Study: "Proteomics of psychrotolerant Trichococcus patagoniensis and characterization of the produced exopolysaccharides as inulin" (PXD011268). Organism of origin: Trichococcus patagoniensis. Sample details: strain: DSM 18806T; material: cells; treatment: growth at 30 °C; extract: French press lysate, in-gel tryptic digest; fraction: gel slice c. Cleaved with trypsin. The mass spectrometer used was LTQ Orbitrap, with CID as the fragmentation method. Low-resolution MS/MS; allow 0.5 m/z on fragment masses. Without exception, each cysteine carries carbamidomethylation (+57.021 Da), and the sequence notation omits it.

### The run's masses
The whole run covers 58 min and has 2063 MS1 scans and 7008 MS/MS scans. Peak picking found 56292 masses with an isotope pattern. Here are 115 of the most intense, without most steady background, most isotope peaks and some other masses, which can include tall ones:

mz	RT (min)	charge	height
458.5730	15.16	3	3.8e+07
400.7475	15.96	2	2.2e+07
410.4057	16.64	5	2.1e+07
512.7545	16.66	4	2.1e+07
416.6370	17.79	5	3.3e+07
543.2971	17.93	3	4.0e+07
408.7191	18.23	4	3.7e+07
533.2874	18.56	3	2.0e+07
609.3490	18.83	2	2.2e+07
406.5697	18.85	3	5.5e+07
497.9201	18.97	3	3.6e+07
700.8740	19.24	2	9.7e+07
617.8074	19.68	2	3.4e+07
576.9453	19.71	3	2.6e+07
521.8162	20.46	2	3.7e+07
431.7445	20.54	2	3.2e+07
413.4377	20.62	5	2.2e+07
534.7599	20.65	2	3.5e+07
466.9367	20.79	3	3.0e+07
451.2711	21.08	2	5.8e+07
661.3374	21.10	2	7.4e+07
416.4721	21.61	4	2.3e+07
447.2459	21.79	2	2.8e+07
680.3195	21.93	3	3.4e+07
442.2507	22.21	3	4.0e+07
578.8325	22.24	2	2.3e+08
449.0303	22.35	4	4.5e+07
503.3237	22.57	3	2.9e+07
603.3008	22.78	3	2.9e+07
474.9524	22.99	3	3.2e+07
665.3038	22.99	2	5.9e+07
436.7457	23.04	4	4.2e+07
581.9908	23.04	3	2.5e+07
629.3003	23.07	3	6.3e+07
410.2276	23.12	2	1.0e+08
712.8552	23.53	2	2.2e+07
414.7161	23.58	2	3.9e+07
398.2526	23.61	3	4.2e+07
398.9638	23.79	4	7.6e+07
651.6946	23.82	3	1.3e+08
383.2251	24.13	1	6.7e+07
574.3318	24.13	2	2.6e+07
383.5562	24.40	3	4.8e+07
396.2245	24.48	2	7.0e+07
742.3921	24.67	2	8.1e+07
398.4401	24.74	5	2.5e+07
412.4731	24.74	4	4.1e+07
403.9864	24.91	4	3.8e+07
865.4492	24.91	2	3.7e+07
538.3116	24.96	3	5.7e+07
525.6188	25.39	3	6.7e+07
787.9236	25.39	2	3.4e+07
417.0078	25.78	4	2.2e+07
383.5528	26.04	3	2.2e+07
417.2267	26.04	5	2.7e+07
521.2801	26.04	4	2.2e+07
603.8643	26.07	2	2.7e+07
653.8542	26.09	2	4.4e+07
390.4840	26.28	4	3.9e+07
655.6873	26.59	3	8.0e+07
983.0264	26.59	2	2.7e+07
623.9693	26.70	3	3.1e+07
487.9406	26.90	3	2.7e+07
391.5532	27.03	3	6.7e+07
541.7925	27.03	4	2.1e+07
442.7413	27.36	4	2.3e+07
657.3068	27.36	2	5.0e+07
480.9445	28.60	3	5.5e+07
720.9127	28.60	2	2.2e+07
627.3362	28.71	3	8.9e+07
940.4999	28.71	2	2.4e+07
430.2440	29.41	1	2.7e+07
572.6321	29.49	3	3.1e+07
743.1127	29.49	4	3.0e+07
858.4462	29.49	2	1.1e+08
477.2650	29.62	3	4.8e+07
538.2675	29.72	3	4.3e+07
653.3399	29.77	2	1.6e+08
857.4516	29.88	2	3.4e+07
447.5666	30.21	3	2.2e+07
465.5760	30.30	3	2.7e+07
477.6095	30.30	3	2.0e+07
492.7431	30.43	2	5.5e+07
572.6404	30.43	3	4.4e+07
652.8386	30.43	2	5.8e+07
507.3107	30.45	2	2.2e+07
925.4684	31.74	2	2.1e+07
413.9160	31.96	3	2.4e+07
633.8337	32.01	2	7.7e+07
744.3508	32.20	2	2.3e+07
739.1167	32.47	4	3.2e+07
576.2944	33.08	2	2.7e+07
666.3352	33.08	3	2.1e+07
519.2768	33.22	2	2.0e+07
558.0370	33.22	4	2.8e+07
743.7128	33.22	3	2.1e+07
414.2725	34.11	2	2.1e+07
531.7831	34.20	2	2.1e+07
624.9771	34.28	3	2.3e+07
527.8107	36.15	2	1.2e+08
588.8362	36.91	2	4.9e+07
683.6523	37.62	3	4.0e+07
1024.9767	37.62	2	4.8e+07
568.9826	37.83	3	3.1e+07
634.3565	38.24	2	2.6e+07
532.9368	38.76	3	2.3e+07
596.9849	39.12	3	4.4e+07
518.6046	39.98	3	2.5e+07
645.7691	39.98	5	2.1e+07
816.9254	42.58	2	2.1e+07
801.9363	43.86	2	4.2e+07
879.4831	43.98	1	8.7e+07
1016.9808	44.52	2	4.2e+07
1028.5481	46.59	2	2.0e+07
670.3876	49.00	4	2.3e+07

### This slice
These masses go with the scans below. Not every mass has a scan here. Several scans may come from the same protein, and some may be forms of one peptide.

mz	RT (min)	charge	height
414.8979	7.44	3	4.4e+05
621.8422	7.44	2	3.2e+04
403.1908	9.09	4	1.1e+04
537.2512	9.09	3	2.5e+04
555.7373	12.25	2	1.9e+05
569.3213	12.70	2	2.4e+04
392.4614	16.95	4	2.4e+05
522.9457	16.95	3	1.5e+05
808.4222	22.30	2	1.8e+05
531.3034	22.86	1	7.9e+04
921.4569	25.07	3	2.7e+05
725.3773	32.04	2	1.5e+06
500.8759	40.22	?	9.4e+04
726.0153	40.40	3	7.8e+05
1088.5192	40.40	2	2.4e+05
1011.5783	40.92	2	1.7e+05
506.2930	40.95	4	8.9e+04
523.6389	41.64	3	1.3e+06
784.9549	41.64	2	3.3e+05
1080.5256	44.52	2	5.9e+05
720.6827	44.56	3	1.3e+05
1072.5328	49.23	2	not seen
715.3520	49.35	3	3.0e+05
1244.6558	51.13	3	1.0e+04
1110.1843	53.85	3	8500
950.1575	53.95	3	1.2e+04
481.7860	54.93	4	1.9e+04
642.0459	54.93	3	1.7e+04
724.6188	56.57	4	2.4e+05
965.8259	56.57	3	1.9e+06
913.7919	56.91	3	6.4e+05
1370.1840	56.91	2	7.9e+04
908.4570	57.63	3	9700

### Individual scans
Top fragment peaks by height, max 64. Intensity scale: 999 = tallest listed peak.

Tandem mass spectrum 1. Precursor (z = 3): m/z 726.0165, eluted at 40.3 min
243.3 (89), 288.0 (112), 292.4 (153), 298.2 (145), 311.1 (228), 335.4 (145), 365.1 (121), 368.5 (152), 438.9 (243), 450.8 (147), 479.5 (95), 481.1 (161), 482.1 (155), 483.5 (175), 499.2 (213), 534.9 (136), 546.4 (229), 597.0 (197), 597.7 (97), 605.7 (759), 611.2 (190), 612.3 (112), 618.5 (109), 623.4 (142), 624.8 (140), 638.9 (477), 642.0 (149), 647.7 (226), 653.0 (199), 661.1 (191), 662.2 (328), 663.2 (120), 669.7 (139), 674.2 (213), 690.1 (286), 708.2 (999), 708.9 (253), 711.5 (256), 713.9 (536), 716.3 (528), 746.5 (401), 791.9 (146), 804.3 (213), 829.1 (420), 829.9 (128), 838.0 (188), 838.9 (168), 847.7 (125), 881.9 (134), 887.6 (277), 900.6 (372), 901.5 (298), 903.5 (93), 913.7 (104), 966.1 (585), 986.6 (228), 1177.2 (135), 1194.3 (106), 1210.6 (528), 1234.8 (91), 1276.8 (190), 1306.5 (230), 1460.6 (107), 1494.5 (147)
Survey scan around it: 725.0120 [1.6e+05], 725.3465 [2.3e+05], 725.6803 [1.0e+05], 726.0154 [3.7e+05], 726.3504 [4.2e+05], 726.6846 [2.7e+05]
Best hit: TAEM[+15.9949]FEIQPNVALM[+15.9949]SFSTK - 90%
Source protein: Phosphate acetyltransferase (C8U37_12332, A0A2T5IBR3)
Explained peaks:
450.8	y8^2
605.7	y11^2
638.9	b11^2
669.7	y12^2
674.2	b12^2
716.3	y6
804.3	b14^2
829.1	y7
847.7	b15^2
900.6	y8
966.1	b8
1210.6	y11
1460.6	b13

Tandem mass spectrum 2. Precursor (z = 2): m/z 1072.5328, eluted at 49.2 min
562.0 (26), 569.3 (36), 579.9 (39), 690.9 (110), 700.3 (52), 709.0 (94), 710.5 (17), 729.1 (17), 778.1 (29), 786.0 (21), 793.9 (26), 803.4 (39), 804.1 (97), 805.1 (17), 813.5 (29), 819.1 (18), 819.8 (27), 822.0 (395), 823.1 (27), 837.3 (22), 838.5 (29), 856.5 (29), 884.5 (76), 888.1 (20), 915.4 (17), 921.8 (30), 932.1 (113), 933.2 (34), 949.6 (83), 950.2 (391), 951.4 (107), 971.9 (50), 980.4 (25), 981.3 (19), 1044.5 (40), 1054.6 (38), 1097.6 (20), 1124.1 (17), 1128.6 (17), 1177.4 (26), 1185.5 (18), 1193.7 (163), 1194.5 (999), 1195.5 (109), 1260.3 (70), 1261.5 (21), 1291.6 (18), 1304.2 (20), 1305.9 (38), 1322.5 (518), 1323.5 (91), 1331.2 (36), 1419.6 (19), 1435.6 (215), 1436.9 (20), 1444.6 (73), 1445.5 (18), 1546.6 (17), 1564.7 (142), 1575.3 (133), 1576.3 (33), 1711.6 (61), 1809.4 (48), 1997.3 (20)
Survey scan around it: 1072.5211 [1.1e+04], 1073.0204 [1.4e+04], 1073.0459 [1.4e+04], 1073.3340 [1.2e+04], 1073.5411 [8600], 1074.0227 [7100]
Best hit: TAEMFEIQPNVALMSFSTK - 99%
Source protein: Phosphate acetyltransferase (C8U37_12332, A0A2T5IBR3)
Explained peaks:
562.0	b5-H2O
569.3	y5
579.9	b5
690.9	b6-H2O
700.3	y6
709.0	b6
804.1	b7-H2O
805.1	b7-H2O M+1
822.0	b7
823.1	b7 M+1
856.5	y15^2
884.5	y8
921.8	y16^2
932.1	b8-H2O
950.2	b8
951.4	b8 M+1
1177.4	y11-NH3
1194.5	y11
1195.5	y11 M+1
1260.3	b11
1261.5	b11 M+1
1322.5	y12
1323.5	y12 M+1
1435.6	y13
1444.6	b13
1445.5	b13 M+1
1546.6	y14-H2O
1564.7	y14
1575.3	b14
1576.3	b14 M+1
1711.6	y15

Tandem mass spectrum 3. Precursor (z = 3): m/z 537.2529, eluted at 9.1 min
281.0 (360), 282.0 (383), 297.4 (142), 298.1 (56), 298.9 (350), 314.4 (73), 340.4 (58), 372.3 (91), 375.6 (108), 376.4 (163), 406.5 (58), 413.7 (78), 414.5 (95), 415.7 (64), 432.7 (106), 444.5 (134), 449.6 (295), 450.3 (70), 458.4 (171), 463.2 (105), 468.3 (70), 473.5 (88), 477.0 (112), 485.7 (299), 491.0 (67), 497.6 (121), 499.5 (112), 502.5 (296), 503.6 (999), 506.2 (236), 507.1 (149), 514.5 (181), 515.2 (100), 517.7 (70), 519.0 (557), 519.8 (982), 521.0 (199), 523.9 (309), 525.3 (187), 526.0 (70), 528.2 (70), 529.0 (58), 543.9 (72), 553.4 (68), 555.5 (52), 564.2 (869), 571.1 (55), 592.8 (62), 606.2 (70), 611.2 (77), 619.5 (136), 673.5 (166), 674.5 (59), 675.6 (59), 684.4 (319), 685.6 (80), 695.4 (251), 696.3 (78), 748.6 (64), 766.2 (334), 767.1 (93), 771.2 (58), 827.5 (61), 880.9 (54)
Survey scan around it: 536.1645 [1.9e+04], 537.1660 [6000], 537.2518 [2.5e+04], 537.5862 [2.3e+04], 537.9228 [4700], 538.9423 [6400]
Best hit: NKEKQSEAMGMNSR - 99%
Source protein: Bifunctional protein FolD (folD, A0A2T5IKH1)
Explained peaks:
372.3	b3
458.4	b8^2
499.5	y13^3
523.9	b9^2
564.2	y5
684.4	y12^2
695.4	y6
696.3	y6 M+1
766.2	y7
767.1	y7 M+1

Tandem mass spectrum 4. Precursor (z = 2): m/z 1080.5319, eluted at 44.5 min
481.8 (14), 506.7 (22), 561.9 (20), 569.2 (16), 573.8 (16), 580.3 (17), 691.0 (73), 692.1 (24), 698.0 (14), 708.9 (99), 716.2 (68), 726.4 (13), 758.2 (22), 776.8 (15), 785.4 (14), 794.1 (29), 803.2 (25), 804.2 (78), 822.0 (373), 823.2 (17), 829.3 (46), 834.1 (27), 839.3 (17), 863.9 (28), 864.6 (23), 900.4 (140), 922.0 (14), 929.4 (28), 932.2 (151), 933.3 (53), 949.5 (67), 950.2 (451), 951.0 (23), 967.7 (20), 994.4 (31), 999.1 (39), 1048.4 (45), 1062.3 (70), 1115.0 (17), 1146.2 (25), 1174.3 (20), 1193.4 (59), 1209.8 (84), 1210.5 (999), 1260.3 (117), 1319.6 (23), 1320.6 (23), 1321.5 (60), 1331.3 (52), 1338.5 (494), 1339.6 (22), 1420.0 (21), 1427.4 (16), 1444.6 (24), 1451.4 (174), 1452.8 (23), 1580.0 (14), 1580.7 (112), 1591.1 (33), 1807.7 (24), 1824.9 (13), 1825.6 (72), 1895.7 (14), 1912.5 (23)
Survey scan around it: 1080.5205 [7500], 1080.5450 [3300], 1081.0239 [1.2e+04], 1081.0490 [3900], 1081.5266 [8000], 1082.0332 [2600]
Compared with scan 1, the neutral mass is about 15.98 Da lighter. The peaks in common include that scan's y6, y7, y8 and y11. Moved by the same mass: that scan's b8 to 950.2, b13 to 1444.6.
Best hit: TAEMFEIQPNVALM[+15.9949]SFSTK - 99%
Source protein: Phosphate acetyltransferase (C8U37_12332, A0A2T5IBR3)
Explained peaks:
691.0	b6-H2O
692.1	b6-H2O M+1
708.9	b6
716.2	y6
794.1	a7
804.2	b7-H2O
822.0	b7
823.2	b7 M+1
829.3	y7
900.4	y8
932.2	b8-H2O
950.2	b8
951.0	b8 M+1
994.4	y17^2
999.1	y9
1193.4	y11-NH3
1210.5	y11
1260.3	b11
1321.5	y12-NH3
1331.3	b12
1338.5	y12
1339.6	y12 M+1
1444.6	b13
1451.4	y13
1580.7	y14
1807.7	b16-H2O
1825.6	b16
1912.5	b17

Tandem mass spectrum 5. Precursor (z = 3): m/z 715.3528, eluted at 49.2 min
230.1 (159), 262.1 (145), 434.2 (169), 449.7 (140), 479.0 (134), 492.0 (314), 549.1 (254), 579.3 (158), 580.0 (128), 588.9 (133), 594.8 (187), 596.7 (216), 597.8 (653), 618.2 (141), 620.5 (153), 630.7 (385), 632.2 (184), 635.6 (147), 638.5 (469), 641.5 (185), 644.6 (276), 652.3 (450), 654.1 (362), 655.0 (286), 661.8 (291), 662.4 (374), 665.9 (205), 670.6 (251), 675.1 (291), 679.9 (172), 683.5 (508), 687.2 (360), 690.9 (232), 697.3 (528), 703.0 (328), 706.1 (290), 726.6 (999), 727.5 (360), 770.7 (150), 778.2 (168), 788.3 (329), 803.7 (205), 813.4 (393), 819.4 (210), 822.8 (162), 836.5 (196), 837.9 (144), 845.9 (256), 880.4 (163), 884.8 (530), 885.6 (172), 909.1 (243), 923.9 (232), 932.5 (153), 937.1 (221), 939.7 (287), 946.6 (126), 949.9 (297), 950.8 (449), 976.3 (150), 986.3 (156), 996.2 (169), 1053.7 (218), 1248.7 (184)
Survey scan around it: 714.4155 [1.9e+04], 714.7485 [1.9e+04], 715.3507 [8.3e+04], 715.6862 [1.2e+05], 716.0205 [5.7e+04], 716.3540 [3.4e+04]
Best hit: TAEMFEIQPNVALMSFSTK - 90%
Source protein: Phosphate acetyltransferase (C8U37_12332, A0A2T5IBR3)
Explained peaks:
597.8	y11^2
788.3	b14^2
813.4	y7
822.8	b7
884.8	y8
885.6	y8 M+1
950.8	b8

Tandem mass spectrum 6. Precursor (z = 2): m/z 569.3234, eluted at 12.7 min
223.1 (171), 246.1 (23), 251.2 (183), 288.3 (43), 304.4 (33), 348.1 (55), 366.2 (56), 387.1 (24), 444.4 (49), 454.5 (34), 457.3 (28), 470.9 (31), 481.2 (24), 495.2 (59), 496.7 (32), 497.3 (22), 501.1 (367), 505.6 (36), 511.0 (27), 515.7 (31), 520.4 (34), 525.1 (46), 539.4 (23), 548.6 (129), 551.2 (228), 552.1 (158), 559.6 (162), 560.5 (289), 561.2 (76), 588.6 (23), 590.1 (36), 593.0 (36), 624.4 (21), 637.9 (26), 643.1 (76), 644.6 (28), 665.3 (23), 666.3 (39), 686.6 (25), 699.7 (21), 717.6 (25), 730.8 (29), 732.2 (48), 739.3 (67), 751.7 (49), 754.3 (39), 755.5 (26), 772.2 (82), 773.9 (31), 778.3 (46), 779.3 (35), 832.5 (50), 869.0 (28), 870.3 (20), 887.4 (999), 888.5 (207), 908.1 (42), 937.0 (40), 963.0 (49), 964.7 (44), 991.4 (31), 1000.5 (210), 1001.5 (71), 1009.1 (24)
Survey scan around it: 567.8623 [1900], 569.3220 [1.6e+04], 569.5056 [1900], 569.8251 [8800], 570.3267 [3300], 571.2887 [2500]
Best hit: HIDEQKVLR - 99%
Source protein: Bifunctional protein FolD (folD, A0A2T5IKH1)
Explained peaks:
223.1	a2
251.2	b2
288.3	y2
348.1	b3-H2O
366.2	b3
495.2	b4
501.1	y8^2
560.5	precursor-H2O^2
772.2	y6
832.5	b7-H2O
887.4	y7
888.5	y7 M+1
1000.5	y8
1001.5	y8 M+1

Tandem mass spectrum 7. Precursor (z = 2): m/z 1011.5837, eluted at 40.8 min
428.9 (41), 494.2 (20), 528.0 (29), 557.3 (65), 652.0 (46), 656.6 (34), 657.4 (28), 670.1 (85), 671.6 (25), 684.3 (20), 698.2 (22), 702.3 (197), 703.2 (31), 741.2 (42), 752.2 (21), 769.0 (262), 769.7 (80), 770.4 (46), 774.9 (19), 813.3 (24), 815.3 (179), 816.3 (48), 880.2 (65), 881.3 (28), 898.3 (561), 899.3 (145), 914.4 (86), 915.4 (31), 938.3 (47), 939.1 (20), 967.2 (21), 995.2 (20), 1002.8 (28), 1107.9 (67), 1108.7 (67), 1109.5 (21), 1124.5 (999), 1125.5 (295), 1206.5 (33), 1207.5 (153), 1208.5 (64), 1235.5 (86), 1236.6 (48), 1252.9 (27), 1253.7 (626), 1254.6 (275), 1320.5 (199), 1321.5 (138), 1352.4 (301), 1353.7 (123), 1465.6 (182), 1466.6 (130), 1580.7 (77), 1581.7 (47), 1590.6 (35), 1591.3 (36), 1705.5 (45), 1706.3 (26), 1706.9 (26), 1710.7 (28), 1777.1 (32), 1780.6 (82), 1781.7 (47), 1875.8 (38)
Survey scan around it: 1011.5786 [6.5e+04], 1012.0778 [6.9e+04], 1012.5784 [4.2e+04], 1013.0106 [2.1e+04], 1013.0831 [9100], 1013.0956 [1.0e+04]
Best hit: LKAEDLVEPIVIGNVDAVK - 99%
Source protein: Phosphate acetyltransferase (C8U37_12332, A0A2T5IBR3)
Explained peaks:
557.3	b5
670.1	b6
684.3	y7-H2O
702.3	y7
703.2	y7 M+1
741.2	a7
752.2	b7-NH3
769.0	b7
815.3	y8
816.3	y8 M+1
880.2	b8-H2O
898.3	b8
899.3	b8 M+1
914.4	y9
915.4	y9 M+1
995.2	b9
1124.5	y11
1125.5	y11 M+1
1207.5	b11
1208.5	b11 M+1
1235.5	y12-H2O
1253.7	y12
1254.6	y12 M+1
1320.5	b12
1321.5	b12 M+1
1352.4	y13
1465.6	y14
1466.6	y14 M+1
1580.7	y15
1581.7	y15 M+1
1590.6	b15
1780.6	y17
1781.7	y17 M+1
1875.8	b18

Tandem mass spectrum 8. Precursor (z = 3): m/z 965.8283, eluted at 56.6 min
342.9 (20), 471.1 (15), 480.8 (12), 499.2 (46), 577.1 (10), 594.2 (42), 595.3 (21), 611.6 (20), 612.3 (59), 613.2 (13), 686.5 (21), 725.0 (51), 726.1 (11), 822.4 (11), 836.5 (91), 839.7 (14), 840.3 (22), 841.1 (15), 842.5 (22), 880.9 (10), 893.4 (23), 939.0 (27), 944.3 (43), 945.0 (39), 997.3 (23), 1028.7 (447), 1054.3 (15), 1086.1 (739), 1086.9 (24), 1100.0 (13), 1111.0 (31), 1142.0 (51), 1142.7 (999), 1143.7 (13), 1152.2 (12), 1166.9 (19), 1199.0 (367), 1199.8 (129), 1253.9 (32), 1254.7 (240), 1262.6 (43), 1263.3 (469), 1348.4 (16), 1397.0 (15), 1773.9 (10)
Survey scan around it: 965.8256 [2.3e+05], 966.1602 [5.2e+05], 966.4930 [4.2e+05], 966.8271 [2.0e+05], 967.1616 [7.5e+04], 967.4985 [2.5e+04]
Best hit: LSGIQIIDPADYAELDEM[+15.9949]VASFVARR - 90%
Source protein: Phosphate acetyltransferase (C8U37_12332, A0A2T5IBR3)
Explained peaks:
499.2	b5
594.2	b6-H2O
612.3	b6
613.2	b6 M+1
836.5	y22-H2O^3
840.3	b8
842.5	y22^3
944.3	y16^2
1028.7	y18^2
1086.1	y19^2
1142.7	y20^2
1199.0	y21^2
1253.9	y22-H2O^2
1263.3	y22^2

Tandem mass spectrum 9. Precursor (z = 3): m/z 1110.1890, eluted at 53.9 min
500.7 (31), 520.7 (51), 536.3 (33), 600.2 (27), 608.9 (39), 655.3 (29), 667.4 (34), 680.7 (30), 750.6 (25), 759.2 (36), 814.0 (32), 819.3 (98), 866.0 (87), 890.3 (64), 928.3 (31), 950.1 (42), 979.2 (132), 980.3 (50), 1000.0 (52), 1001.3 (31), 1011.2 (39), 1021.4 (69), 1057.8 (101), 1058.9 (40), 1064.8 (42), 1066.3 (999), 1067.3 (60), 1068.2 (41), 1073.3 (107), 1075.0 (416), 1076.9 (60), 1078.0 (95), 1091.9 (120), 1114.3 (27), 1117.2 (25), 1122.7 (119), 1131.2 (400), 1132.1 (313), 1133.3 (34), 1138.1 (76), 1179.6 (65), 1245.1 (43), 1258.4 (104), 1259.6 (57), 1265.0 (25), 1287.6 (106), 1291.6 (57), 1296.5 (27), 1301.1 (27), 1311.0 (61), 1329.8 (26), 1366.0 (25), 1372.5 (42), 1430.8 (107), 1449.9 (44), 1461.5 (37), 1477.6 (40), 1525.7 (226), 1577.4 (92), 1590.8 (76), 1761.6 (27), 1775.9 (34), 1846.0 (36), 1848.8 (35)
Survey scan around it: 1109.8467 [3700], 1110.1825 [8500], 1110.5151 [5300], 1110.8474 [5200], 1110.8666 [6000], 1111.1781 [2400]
Best hit: DVDGFHPMNVGNFFLGNESALPCTPYGIMK via the M+1 peak - 90%
Source protein: Bifunctional protein FolD (folD, A0A2T5IKH1)
Explained peaks:
819.3	y15^2
1066.3	y9
1067.3	y9 M+1
1075.0	b20^2
1122.7	b21-H2O^2
1131.2	b21^2
1179.6	y10
1430.8	b13
1525.7	b28^2
1577.4	b14

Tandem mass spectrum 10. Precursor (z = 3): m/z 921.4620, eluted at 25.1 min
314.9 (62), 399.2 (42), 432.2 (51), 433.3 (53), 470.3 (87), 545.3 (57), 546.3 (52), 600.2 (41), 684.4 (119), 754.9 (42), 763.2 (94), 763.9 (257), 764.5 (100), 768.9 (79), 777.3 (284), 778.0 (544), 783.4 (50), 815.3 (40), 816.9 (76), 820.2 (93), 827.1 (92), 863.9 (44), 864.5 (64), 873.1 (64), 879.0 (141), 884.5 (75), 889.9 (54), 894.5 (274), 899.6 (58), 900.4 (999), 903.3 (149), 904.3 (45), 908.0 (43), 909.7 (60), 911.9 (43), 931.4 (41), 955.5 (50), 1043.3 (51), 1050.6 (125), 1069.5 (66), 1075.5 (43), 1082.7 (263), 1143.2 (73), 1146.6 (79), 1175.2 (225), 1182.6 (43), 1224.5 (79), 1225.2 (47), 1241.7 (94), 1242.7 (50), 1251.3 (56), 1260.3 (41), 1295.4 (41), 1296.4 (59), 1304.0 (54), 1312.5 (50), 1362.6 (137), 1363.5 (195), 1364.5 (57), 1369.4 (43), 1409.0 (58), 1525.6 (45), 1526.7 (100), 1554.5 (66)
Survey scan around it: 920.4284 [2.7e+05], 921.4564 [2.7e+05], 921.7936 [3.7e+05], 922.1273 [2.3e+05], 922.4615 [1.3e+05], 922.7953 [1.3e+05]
Best hit: SNIVGKPM[+15.9949]SIM[+31.9898]LMNENATVTIAHSR - 35%; SNIVGKPMSIM[+31.9898]LM[+15.9949]NENATVTIAHSR - 30%; SNIVGKPM[+31.9898]SIMLM[+15.9949]NENATVTIAHSR - 20%
Too few site-determining ions to place the modification firmly.
Source protein: Bifunctional protein FolD (folD, A0A2T5IKH1)
Explained peaks (first sequence):
399.2	y3
470.3	y4
684.4	y6
778.0	y21-H2O^3
783.4	y7
884.5	y8
955.5	y9
1069.5	y10
1082.7	y19^2
1146.6	y20^2
1175.2	y21^2
1182.6	b22^2
1251.3	b23^2
1312.5	y12

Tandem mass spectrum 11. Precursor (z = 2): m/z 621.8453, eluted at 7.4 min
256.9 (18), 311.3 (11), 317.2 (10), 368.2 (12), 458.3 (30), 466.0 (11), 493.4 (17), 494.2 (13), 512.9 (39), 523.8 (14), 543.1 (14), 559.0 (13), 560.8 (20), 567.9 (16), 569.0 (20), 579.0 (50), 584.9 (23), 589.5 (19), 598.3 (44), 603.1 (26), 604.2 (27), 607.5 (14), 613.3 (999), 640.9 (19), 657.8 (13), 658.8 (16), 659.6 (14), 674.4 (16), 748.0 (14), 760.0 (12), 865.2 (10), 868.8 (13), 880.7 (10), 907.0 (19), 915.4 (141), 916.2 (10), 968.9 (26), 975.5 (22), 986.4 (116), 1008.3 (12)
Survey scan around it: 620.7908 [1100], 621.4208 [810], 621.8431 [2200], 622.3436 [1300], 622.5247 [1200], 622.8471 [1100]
Best hit: QKAPGSTVAGQAK - 90%
Source protein: Phosphate acetyltransferase (C8U37_12332, A0A2T5IBR3)
Explained peaks:
458.3	y10^2
569.0	b6
915.4	y10
916.2	y10 M+1
986.4	y11

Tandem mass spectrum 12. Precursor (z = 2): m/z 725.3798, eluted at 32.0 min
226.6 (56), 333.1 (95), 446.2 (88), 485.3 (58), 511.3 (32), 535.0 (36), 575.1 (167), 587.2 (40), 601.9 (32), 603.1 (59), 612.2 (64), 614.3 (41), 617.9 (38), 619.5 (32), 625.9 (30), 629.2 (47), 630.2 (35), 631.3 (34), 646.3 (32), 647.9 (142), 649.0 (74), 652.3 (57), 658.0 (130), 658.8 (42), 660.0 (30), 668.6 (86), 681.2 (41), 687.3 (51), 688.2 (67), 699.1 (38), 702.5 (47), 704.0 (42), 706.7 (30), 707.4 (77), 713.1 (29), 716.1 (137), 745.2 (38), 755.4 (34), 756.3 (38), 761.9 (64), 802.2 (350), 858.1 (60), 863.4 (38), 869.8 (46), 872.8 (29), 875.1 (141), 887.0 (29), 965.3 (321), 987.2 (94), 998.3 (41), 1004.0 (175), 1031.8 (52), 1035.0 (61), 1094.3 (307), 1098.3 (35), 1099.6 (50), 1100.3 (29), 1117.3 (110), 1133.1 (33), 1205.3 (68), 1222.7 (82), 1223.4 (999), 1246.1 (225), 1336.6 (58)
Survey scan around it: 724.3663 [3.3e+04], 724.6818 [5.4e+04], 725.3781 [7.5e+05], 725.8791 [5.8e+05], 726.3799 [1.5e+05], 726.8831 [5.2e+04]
Best hit: ILEEYNIELEGK - 99%
Source protein: Bifunctional protein FolD (folD, A0A2T5IKH1)
Explained peaks:
333.1	y3
446.2	y4
575.1	y5
612.2	y10^2
647.9	b5
649.0	b5 M+1
668.6	y11^2
688.2	y6
716.1	precursor-H2O^2
745.2	b6-NH3
802.2	y7
858.1	b7-NH3
875.1	b7
965.3	y8
987.2	b8-NH3
1094.3	y9
1117.3	b9
1223.4	y10
1336.6	y11

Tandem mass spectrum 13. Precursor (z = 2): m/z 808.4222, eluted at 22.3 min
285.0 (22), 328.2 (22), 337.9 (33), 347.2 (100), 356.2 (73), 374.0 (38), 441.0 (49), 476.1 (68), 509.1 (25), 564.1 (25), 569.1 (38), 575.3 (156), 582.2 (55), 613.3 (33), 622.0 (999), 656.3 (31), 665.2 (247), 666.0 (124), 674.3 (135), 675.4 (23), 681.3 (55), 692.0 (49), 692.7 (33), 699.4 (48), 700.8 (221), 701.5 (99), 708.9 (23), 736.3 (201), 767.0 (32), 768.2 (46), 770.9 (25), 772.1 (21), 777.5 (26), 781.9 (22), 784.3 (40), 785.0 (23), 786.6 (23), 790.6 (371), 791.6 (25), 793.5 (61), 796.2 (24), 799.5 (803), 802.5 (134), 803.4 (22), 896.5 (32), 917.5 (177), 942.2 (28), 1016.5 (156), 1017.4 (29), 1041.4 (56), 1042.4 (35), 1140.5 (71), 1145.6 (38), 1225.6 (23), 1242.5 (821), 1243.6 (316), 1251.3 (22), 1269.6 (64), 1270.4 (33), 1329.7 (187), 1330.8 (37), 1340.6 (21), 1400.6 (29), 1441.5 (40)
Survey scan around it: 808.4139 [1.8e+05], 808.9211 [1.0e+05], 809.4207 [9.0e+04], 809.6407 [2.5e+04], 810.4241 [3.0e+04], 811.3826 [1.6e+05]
Best hit: GSAASPEVDKVVEATR - 99%
Source protein: Phosphate acetyltransferase (C8U37_12332, A0A2T5IBR3)
Explained peaks:
347.2	y3
356.2	b5-H2O
374.0	b5
476.1	y4
575.3	y5
582.2	b7-H2O
622.0	y11^2
665.2	y12^2
674.3	y6
675.4	y6 M+1
681.3	b8-H2O
699.4	b8
700.8	y13^2
736.3	y14^2
796.2	b9-H2O
799.5	precursor-H2O^2
802.5	y7
803.4	y7 M+1
917.5	y8
942.2	b10
1016.5	y9
1017.4	y9 M+1
1041.4	b11
1042.4	b11 M+1
1140.5	b12
1145.6	y10
1225.6	y11-NH3
1242.5	y11
1243.6	y11 M+1
1269.6	b13
1270.4	b13 M+1
1329.7	y12
1330.8	y12 M+1
1340.6	b14
1400.6	y13
1441.5	b15

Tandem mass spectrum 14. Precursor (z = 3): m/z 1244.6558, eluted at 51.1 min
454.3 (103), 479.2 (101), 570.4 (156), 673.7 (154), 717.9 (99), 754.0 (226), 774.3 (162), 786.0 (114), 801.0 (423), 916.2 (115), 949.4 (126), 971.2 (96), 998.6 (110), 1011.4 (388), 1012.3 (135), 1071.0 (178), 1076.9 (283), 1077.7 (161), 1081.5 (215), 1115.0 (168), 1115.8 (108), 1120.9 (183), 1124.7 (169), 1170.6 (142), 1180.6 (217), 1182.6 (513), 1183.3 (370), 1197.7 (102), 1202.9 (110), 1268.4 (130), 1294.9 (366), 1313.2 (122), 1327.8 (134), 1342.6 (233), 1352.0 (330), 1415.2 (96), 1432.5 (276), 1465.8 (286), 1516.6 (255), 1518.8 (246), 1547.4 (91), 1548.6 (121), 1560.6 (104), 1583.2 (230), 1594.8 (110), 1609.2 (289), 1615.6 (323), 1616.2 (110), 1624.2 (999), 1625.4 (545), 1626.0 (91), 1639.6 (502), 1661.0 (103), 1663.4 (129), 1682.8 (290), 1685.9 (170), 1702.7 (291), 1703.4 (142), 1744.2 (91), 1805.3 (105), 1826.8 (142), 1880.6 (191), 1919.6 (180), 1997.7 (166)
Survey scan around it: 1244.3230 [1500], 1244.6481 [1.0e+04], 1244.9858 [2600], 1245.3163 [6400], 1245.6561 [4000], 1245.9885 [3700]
Best hit: LAADISETDLLAEVEKQNQDDSMHGILVQLPLPK via the M+1 peak - 99%
Source protein: Bifunctional protein FolD (folD, A0A2T5IKH1)
Explained peaks:
454.3	y8^2 or y4
774.3	y14^2
801.0	b8
916.2	b9
971.2	b18^2
1011.4	y27^3 or b10-H2O
1120.9	y30^3
1294.9	y23^2
1327.8	b24^2 or y12-H2O
1342.6	b13 or y24-H2O^2
1352.0	y24^2
1432.5	y13
1465.8	y26^2
1516.6	y27^2
1518.8	b28^2
1547.4	y14
1624.2	y29^2
1639.6	b30^2
1744.2	b32^2
1826.8	b17

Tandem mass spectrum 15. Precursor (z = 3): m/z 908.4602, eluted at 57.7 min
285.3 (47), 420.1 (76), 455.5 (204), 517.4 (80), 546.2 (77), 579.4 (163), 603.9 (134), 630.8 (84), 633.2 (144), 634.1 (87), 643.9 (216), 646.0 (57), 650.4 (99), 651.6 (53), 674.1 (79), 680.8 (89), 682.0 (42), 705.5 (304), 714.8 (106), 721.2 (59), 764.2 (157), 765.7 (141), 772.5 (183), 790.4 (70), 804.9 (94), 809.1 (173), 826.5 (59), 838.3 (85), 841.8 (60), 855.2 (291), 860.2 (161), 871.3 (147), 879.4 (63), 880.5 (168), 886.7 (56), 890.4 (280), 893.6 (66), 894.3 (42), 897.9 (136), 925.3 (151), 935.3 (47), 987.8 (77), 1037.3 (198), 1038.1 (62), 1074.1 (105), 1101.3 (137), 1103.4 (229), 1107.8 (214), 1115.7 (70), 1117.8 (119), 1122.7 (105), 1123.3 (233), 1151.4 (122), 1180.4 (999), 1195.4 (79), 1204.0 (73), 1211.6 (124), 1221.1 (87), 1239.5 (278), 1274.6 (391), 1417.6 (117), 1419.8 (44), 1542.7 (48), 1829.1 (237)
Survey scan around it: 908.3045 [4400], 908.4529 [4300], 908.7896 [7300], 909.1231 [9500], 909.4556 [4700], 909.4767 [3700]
Best hit: LSGIQIIDPADYAELDEMVASFVAR - 60%
Source protein: Phosphate acetyltransferase (C8U37_12332, A0A2T5IBR3), if the peptide is right
Explained peaks:
579.4	y5
633.2	y6-NH3
643.9	b12^2
650.4	y6
651.6	y6 M+1
880.5	y8
894.3	y16^2
1107.8	b21-H2O^2
1239.5	b23^2
1419.8	y13-H2O

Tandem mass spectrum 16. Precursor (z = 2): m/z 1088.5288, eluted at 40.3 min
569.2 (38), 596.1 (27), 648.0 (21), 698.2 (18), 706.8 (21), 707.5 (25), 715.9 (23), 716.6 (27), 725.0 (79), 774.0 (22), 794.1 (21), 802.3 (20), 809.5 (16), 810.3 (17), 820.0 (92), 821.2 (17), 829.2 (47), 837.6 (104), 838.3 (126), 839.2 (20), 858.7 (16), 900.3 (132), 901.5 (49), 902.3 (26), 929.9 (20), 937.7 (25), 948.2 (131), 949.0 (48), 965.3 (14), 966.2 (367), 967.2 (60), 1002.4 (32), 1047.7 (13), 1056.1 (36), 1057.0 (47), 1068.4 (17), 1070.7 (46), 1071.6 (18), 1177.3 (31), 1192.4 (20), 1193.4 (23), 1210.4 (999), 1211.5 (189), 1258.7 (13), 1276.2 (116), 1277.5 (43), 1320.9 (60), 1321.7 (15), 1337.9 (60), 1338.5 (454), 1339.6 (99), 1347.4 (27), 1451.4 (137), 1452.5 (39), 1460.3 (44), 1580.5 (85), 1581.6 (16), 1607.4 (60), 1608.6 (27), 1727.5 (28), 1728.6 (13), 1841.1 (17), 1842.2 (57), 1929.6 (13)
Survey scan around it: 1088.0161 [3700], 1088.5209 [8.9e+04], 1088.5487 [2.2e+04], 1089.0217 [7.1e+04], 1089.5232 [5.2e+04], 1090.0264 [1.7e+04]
Same neutral mass as scan 1, at another charge and at about the same time. Shared peaks include scan 1's b8, b13, y6, y7, y8 and y11.
Best hit: TAEM[+15.9949]FEIQPNVALM[+15.9949]SFSTK - 99%
Source protein: Phosphate acetyltransferase (C8U37_12332, A0A2T5IBR3)
Explained peaks:
569.2	y5
596.1	b5
715.9	y6
725.0	b6
820.0	b7-H2O
829.2	y7
838.3	b7
839.2	b7 M+1
900.3	y8
937.7	y16^2
948.2	b8-H2O
966.2	b8
967.2	b8 M+1
1002.4	y17^2
1177.3	b10
1193.4	y11-NH3
1210.4	y11
1211.5	y11 M+1
1276.2	b11
1338.5	y12
1339.6	y12 M+1
1347.4	b12
1451.4	y13
1452.5	y13 M+1
1460.3	b13
1580.5	y14
1581.6	y14 M+1
1607.4	b14
1608.6	b14 M+1
1727.5	y15
1728.6	y15 M+1

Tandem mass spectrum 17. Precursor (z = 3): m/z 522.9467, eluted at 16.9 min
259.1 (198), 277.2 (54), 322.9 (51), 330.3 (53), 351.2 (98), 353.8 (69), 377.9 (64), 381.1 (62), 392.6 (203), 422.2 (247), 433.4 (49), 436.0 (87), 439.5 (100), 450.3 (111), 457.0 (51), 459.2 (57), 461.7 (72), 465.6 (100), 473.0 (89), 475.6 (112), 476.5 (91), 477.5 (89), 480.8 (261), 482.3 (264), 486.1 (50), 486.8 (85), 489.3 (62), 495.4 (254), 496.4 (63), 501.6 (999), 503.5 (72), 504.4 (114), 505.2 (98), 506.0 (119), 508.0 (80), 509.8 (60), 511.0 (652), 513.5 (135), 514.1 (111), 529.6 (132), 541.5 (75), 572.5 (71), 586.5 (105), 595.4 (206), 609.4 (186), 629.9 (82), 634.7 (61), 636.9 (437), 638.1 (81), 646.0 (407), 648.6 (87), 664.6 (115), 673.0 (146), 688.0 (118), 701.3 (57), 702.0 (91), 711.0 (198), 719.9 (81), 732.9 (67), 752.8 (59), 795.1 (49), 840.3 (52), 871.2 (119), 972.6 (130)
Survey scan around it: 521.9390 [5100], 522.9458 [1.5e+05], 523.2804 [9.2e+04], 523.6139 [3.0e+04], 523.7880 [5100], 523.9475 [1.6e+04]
Best hit: M[+15.9949]ETIIM[+15.9949]DGKGLAKK - 85%
Source protein: Bifunctional protein FolD (folD, A0A2T5IKH1)
Explained peaks:
277.2	b2
322.9	y6^2
351.2	y7^2
459.2	y4
482.3	y9^2
595.4	y11^2
636.9	y12-H2O^2
646.0	y12^2

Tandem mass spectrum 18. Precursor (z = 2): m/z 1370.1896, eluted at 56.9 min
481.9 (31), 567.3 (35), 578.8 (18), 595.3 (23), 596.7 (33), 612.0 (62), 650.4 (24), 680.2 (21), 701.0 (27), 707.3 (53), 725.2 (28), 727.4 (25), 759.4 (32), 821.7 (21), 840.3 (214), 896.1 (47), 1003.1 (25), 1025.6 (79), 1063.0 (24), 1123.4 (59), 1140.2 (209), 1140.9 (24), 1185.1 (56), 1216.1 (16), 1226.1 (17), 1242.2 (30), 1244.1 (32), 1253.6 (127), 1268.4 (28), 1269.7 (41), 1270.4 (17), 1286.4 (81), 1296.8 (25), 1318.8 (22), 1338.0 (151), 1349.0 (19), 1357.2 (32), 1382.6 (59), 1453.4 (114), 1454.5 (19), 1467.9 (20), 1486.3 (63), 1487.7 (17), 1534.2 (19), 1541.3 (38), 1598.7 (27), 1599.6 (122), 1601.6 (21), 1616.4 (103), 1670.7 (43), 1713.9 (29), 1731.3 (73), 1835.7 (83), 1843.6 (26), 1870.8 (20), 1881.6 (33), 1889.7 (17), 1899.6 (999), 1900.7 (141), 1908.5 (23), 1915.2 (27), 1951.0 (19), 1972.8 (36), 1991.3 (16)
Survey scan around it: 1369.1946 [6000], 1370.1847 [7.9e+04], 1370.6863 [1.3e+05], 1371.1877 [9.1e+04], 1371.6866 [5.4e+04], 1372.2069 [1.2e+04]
Best hit: LSGIQIIDPADYAELDEM[+15.9949]VASFVAR - 99%
Source protein: Phosphate acetyltransferase (C8U37_12332, A0A2T5IBR3)
Explained peaks:
481.9	b5-NH3
595.3	b6-NH3
612.0	b6
707.3	b7-H2O
725.2	b7
840.3	b8
896.1	y8
1123.4	b11
1140.2	y10
1253.6	y11
1268.4	b12-H2O
1286.4	b12
1453.4	y13
1454.5	y13 M+1
1486.3	b14
1599.6	b15
1616.4	y14
1731.3	y15
1843.6	b17
1881.6	y17-H2O
1899.6	y17
1900.7	y17 M+1

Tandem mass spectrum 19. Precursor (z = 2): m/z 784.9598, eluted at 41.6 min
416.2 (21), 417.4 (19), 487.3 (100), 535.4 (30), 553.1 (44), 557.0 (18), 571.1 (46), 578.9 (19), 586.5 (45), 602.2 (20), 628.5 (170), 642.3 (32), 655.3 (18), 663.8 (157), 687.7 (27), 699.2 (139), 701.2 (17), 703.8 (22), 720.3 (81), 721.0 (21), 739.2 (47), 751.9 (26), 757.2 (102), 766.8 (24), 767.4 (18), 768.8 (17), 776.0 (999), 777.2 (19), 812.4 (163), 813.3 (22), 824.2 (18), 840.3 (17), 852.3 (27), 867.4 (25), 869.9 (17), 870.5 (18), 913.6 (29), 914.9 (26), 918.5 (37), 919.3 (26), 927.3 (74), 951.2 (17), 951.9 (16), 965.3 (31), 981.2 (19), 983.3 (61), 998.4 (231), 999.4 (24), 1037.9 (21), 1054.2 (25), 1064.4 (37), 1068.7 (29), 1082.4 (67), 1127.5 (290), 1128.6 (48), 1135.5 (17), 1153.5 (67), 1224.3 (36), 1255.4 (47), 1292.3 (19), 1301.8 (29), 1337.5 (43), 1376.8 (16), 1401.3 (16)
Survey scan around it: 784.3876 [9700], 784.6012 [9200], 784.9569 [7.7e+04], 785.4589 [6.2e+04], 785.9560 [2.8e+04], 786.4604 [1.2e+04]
Best hit: ELAKEADILVAAIGR - 99%
Source protein: Bifunctional protein FolD (folD, A0A2T5IKH1)
Explained peaks:
416.2	y4
487.3	y5
553.1	b5-H2O
571.1	b5
628.5	y12^2
642.3	b6
663.8	y13^2
699.2	y7
720.3	y14^2
739.2	b7-H2O
757.2	b7
776.0	precursor-H2O^2
812.4	y8
813.3	y8 M+1
852.3	b8-H2O
927.3	y9
965.3	b9-H2O
983.3	b9
998.4	y10
999.4	y10 M+1
1064.4	b10-H2O
1082.4	b10
1127.5	y11
1128.6	y11 M+1
1153.5	b11
1255.4	y12
1337.5	b13

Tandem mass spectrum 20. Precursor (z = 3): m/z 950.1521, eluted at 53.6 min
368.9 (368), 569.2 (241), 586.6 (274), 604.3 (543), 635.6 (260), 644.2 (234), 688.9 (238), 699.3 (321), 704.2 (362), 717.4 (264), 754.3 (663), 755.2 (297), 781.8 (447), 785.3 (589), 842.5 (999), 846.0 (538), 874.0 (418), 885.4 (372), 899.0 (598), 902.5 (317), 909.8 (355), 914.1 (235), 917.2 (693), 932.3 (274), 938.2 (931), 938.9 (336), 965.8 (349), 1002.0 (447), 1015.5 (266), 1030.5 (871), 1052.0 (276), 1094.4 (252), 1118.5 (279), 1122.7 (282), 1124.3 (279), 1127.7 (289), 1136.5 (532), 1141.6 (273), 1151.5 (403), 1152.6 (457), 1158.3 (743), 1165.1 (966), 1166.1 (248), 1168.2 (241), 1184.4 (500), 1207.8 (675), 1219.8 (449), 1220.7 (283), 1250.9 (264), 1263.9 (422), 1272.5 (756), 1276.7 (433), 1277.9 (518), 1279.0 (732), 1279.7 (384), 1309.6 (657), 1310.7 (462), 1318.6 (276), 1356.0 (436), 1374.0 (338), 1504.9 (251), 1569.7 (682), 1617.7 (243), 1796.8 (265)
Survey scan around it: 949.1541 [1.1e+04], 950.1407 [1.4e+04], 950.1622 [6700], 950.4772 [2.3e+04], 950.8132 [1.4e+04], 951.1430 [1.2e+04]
Best hit: FLFADCAININPNAQELAEIAVESAK - 99%
Source protein: Phosphate acetyltransferase (C8U37_12332, A0A2T5IBR3)
Explained peaks:
604.3	y6
644.2	y12^2
688.9	b12^2
717.4	y7
754.3	b6
755.2	b6 M+1
781.8	b14^2
785.3	y15^2
842.5	y16^2
899.0	y17^2
909.8	b16^2
917.2	y9
938.2	b8
1002.0	b18^2
1030.5	y10
1122.7	b20^2
1127.7	y21^2
1141.6	y11-H2O
1158.3	b21^2
1207.8	b22^2
1272.5	b23^2
1569.7	y15
1796.8	y17

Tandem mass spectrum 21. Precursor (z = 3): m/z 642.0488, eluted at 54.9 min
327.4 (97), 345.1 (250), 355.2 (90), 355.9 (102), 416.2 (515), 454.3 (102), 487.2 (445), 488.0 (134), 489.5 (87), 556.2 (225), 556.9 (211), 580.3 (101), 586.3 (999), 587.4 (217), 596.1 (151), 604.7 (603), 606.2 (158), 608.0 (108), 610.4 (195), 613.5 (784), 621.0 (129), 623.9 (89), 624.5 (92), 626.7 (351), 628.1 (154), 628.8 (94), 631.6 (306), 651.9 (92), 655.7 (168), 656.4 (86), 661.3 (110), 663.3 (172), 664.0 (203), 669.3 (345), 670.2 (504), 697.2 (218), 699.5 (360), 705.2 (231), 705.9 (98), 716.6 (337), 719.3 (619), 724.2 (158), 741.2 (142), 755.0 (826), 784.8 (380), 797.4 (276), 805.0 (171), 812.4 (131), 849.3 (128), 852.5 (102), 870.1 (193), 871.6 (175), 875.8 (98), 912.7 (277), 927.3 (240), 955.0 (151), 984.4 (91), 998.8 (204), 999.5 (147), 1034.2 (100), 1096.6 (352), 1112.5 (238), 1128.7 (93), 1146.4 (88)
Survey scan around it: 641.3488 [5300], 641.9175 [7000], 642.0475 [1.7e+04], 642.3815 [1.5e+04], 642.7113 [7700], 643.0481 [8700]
Against scan 19, this peptide measures about 355.22 Da heavier. The peaks in common include scan 19's y4, y5, y7, y8, y12^2 and y13^2. Shifted by that mass: scan 19's b7 to 1112.5 (b10 here).
Best hit: NLKELAKEADILVAAIGR - 99%
Source protein: Bifunctional protein FolD (folD, A0A2T5IKH1)
Explained peaks:
345.1	y3
416.2	y4
487.2	y5
488.0	y5 M+1
556.9	b10^2
586.3	y6
587.4	y6 M+1
613.5	b11^2
628.8	y12^2
664.0	y13^2
669.3	b6
670.2	b12^2
699.5	y7
719.3	b13^2
755.0	b14^2
784.8	y15^2
797.4	b7
812.4	y8
849.3	y16^2
875.8	b17^2
1112.5	b10

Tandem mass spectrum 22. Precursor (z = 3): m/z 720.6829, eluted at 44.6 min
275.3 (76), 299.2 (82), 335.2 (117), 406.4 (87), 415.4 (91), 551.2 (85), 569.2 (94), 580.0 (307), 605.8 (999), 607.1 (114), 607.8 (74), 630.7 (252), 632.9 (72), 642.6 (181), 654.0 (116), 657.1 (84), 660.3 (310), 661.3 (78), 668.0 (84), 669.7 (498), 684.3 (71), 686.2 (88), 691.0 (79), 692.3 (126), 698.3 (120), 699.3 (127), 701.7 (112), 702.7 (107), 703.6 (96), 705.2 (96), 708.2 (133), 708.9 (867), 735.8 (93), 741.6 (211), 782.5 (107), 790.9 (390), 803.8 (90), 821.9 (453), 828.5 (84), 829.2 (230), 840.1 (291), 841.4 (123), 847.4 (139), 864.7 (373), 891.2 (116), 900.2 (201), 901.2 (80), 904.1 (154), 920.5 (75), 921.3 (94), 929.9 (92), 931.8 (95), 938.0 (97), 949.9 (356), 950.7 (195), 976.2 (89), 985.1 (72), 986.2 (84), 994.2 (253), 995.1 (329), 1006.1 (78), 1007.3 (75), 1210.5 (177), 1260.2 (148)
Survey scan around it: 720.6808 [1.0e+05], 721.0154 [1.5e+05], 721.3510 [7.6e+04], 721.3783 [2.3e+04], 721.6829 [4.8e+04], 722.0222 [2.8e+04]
Same neutral mass as scan 4, at another charge and at about the same time. Recurring here: that scan's b6, b7, b11, y7, y8, y11 and y17^2.
Best hit: TAEMFEIQPNVALM[+15.9949]SFSTK - 99%
Source protein: Phosphate acetyltransferase (C8U37_12332, A0A2T5IBR3)
Explained peaks:
335.2	y3
569.2	y5
580.0	b5
605.8	y11^2
630.7	b11^2
657.1	b12-H2O^2
669.7	y12^2
691.0	b6-H2O
708.9	b6
790.9	y14^2
821.9	b7
829.2	y7
840.1	b15^2
864.7	y15^2
900.2	y8
901.2	y8 M+1
929.9	y16^2
994.2	y17^2
1210.5	y11
1260.2	b11

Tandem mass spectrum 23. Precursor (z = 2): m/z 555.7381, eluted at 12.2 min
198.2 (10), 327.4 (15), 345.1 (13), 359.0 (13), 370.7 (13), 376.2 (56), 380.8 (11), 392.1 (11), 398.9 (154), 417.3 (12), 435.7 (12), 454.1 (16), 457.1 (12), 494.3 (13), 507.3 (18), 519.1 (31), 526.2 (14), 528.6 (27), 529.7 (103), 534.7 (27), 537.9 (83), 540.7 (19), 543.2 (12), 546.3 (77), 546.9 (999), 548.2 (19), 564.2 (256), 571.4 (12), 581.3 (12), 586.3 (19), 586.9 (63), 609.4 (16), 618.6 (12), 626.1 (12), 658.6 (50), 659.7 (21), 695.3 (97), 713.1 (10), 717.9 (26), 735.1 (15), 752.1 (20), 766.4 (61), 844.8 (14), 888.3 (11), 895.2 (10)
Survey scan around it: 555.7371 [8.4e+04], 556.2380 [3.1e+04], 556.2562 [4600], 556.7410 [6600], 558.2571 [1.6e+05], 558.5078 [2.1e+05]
Against scan 3, the neutral mass is about 499.28 Da lighter. Recurring here: scan 3's y5, y6 and y7.
Best hit: QSEAMGMNSR - 99%
Source protein: Bifunctional protein FolD (folD, A0A2T5IKH1)
Explained peaks:
376.2	y3
398.9	b4-NH3
519.1	a5
546.3	y5-H2O
546.9	precursor-H2O^2
564.2	y5
695.3	y6
766.4	y7

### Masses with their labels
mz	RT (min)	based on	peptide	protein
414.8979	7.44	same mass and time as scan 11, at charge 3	QKAPGSTVAGQAK	Phosphate acetyltransferase (A0A2T5IBR3)
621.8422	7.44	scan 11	QKAPGSTVAGQAK	Phosphate acetyltransferase (A0A2T5IBR3)
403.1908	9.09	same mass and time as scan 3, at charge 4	NKEKQSEAMGMNSR	folD
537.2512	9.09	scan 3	NKEKQSEAMGMNSR	folD
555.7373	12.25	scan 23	QSEAMGMNSR	folD
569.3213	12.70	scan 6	HIDEQKVLR	folD
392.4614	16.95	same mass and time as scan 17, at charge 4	M[+15.9949]ETIIM[+15.9949]DGKGLAKK	folD
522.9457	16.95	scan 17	M[+15.9949]ETIIM[+15.9949]DGKGLAKK	folD
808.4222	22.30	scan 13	GSAASPEVDKVVEATR	Phosphate acetyltransferase (A0A2T5IBR3)
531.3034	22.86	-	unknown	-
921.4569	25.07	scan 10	SNIVGKPM[+15.9949]SIM[+31.9898]LMNENATVTIAHSR (site uncertain)	folD
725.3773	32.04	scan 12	ILEEYNIELEGK	folD
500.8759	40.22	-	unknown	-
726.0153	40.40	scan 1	TAEM[+15.9949]FEIQPNVALM[+15.9949]SFSTK	Phosphate acetyltransferase (A0A2T5IBR3)
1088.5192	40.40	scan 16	TAEM[+15.9949]FEIQPNVALM[+15.9949]SFSTK	Phosphate acetyltransferase (A0A2T5IBR3)
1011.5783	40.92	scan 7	LKAEDLVEPIVIGNVDAVK	Phosphate acetyltransferase (A0A2T5IBR3)
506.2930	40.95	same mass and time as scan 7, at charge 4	LKAEDLVEPIVIGNVDAVK	Phosphate acetyltransferase (A0A2T5IBR3)
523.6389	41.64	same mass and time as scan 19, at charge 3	ELAKEADILVAAIGR	folD
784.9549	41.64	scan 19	ELAKEADILVAAIGR	folD
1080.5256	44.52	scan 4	TAEMFEIQPNVALM[+15.9949]SFSTK	Phosphate acetyltransferase (A0A2T5IBR3)
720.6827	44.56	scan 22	TAEMFEIQPNVALM[+15.9949]SFSTK	Phosphate acetyltransferase (A0A2T5IBR3)
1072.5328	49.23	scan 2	TAEMFEIQPNVALMSFSTK	Phosphate acetyltransferase (A0A2T5IBR3)
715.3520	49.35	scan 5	TAEMFEIQPNVALMSFSTK	Phosphate acetyltransferase (A0A2T5IBR3)
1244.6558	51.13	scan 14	LAADISETDLLAEVEKQNQDDSMHGILVQLPLPK via the M+1 peak	folD
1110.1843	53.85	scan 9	DVDGFHPMNVGNFFLGNESALPCTPYGIMK via the M+1 peak	folD
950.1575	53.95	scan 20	FLFADCAININPNAQELAEIAVESAK	Phosphate acetyltransferase (A0A2T5IBR3)
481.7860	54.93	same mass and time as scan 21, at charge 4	NLKELAKEADILVAAIGR	folD
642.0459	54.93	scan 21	NLKELAKEADILVAAIGR	folD
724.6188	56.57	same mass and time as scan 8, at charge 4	LSGIQIIDPADYAELDEM[+15.9949]VASFVARR	Phosphate acetyltransferase (A0A2T5IBR3)
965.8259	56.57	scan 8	LSGIQIIDPADYAELDEM[+15.9949]VASFVARR	Phosphate acetyltransferase (A0A2T5IBR3)
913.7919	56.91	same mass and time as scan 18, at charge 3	LSGIQIIDPADYAELDEM[+15.9949]VASFVAR	Phosphate acetyltransferase (A0A2T5IBR3)
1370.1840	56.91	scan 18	LSGIQIIDPADYAELDEM[+15.9949]VASFVAR	Phosphate acetyltransferase (A0A2T5IBR3)
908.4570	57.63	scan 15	LSGIQIIDPADYAELDEMVASFVAR (uncertain)	Phosphate acetyltransferase (A0A2T5IBR3), if the peptide is right

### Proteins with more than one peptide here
- Scans 1, 2, 4, 5, 7, 8, 11, 13, 16, 18, 20 and 22: 7 peptides of Phosphate acetyltransferase (C8U37_12332, A0A2T5IBR3). These scans cover residues 72-90, 100-125, 198-258 and 286-298 of its 361 residues. Scan 15 may belong here too.
- Scans 3, 6, 9, 10, 12, 14, 17, 19, 21 and 23: 10 peptides of Bifunctional protein FolD (folD, A0A2T5IKH1). These scans cover residues 1-14, 52-65, 69-111, 118-159, 167-191 and 194-211 of its 279 residues.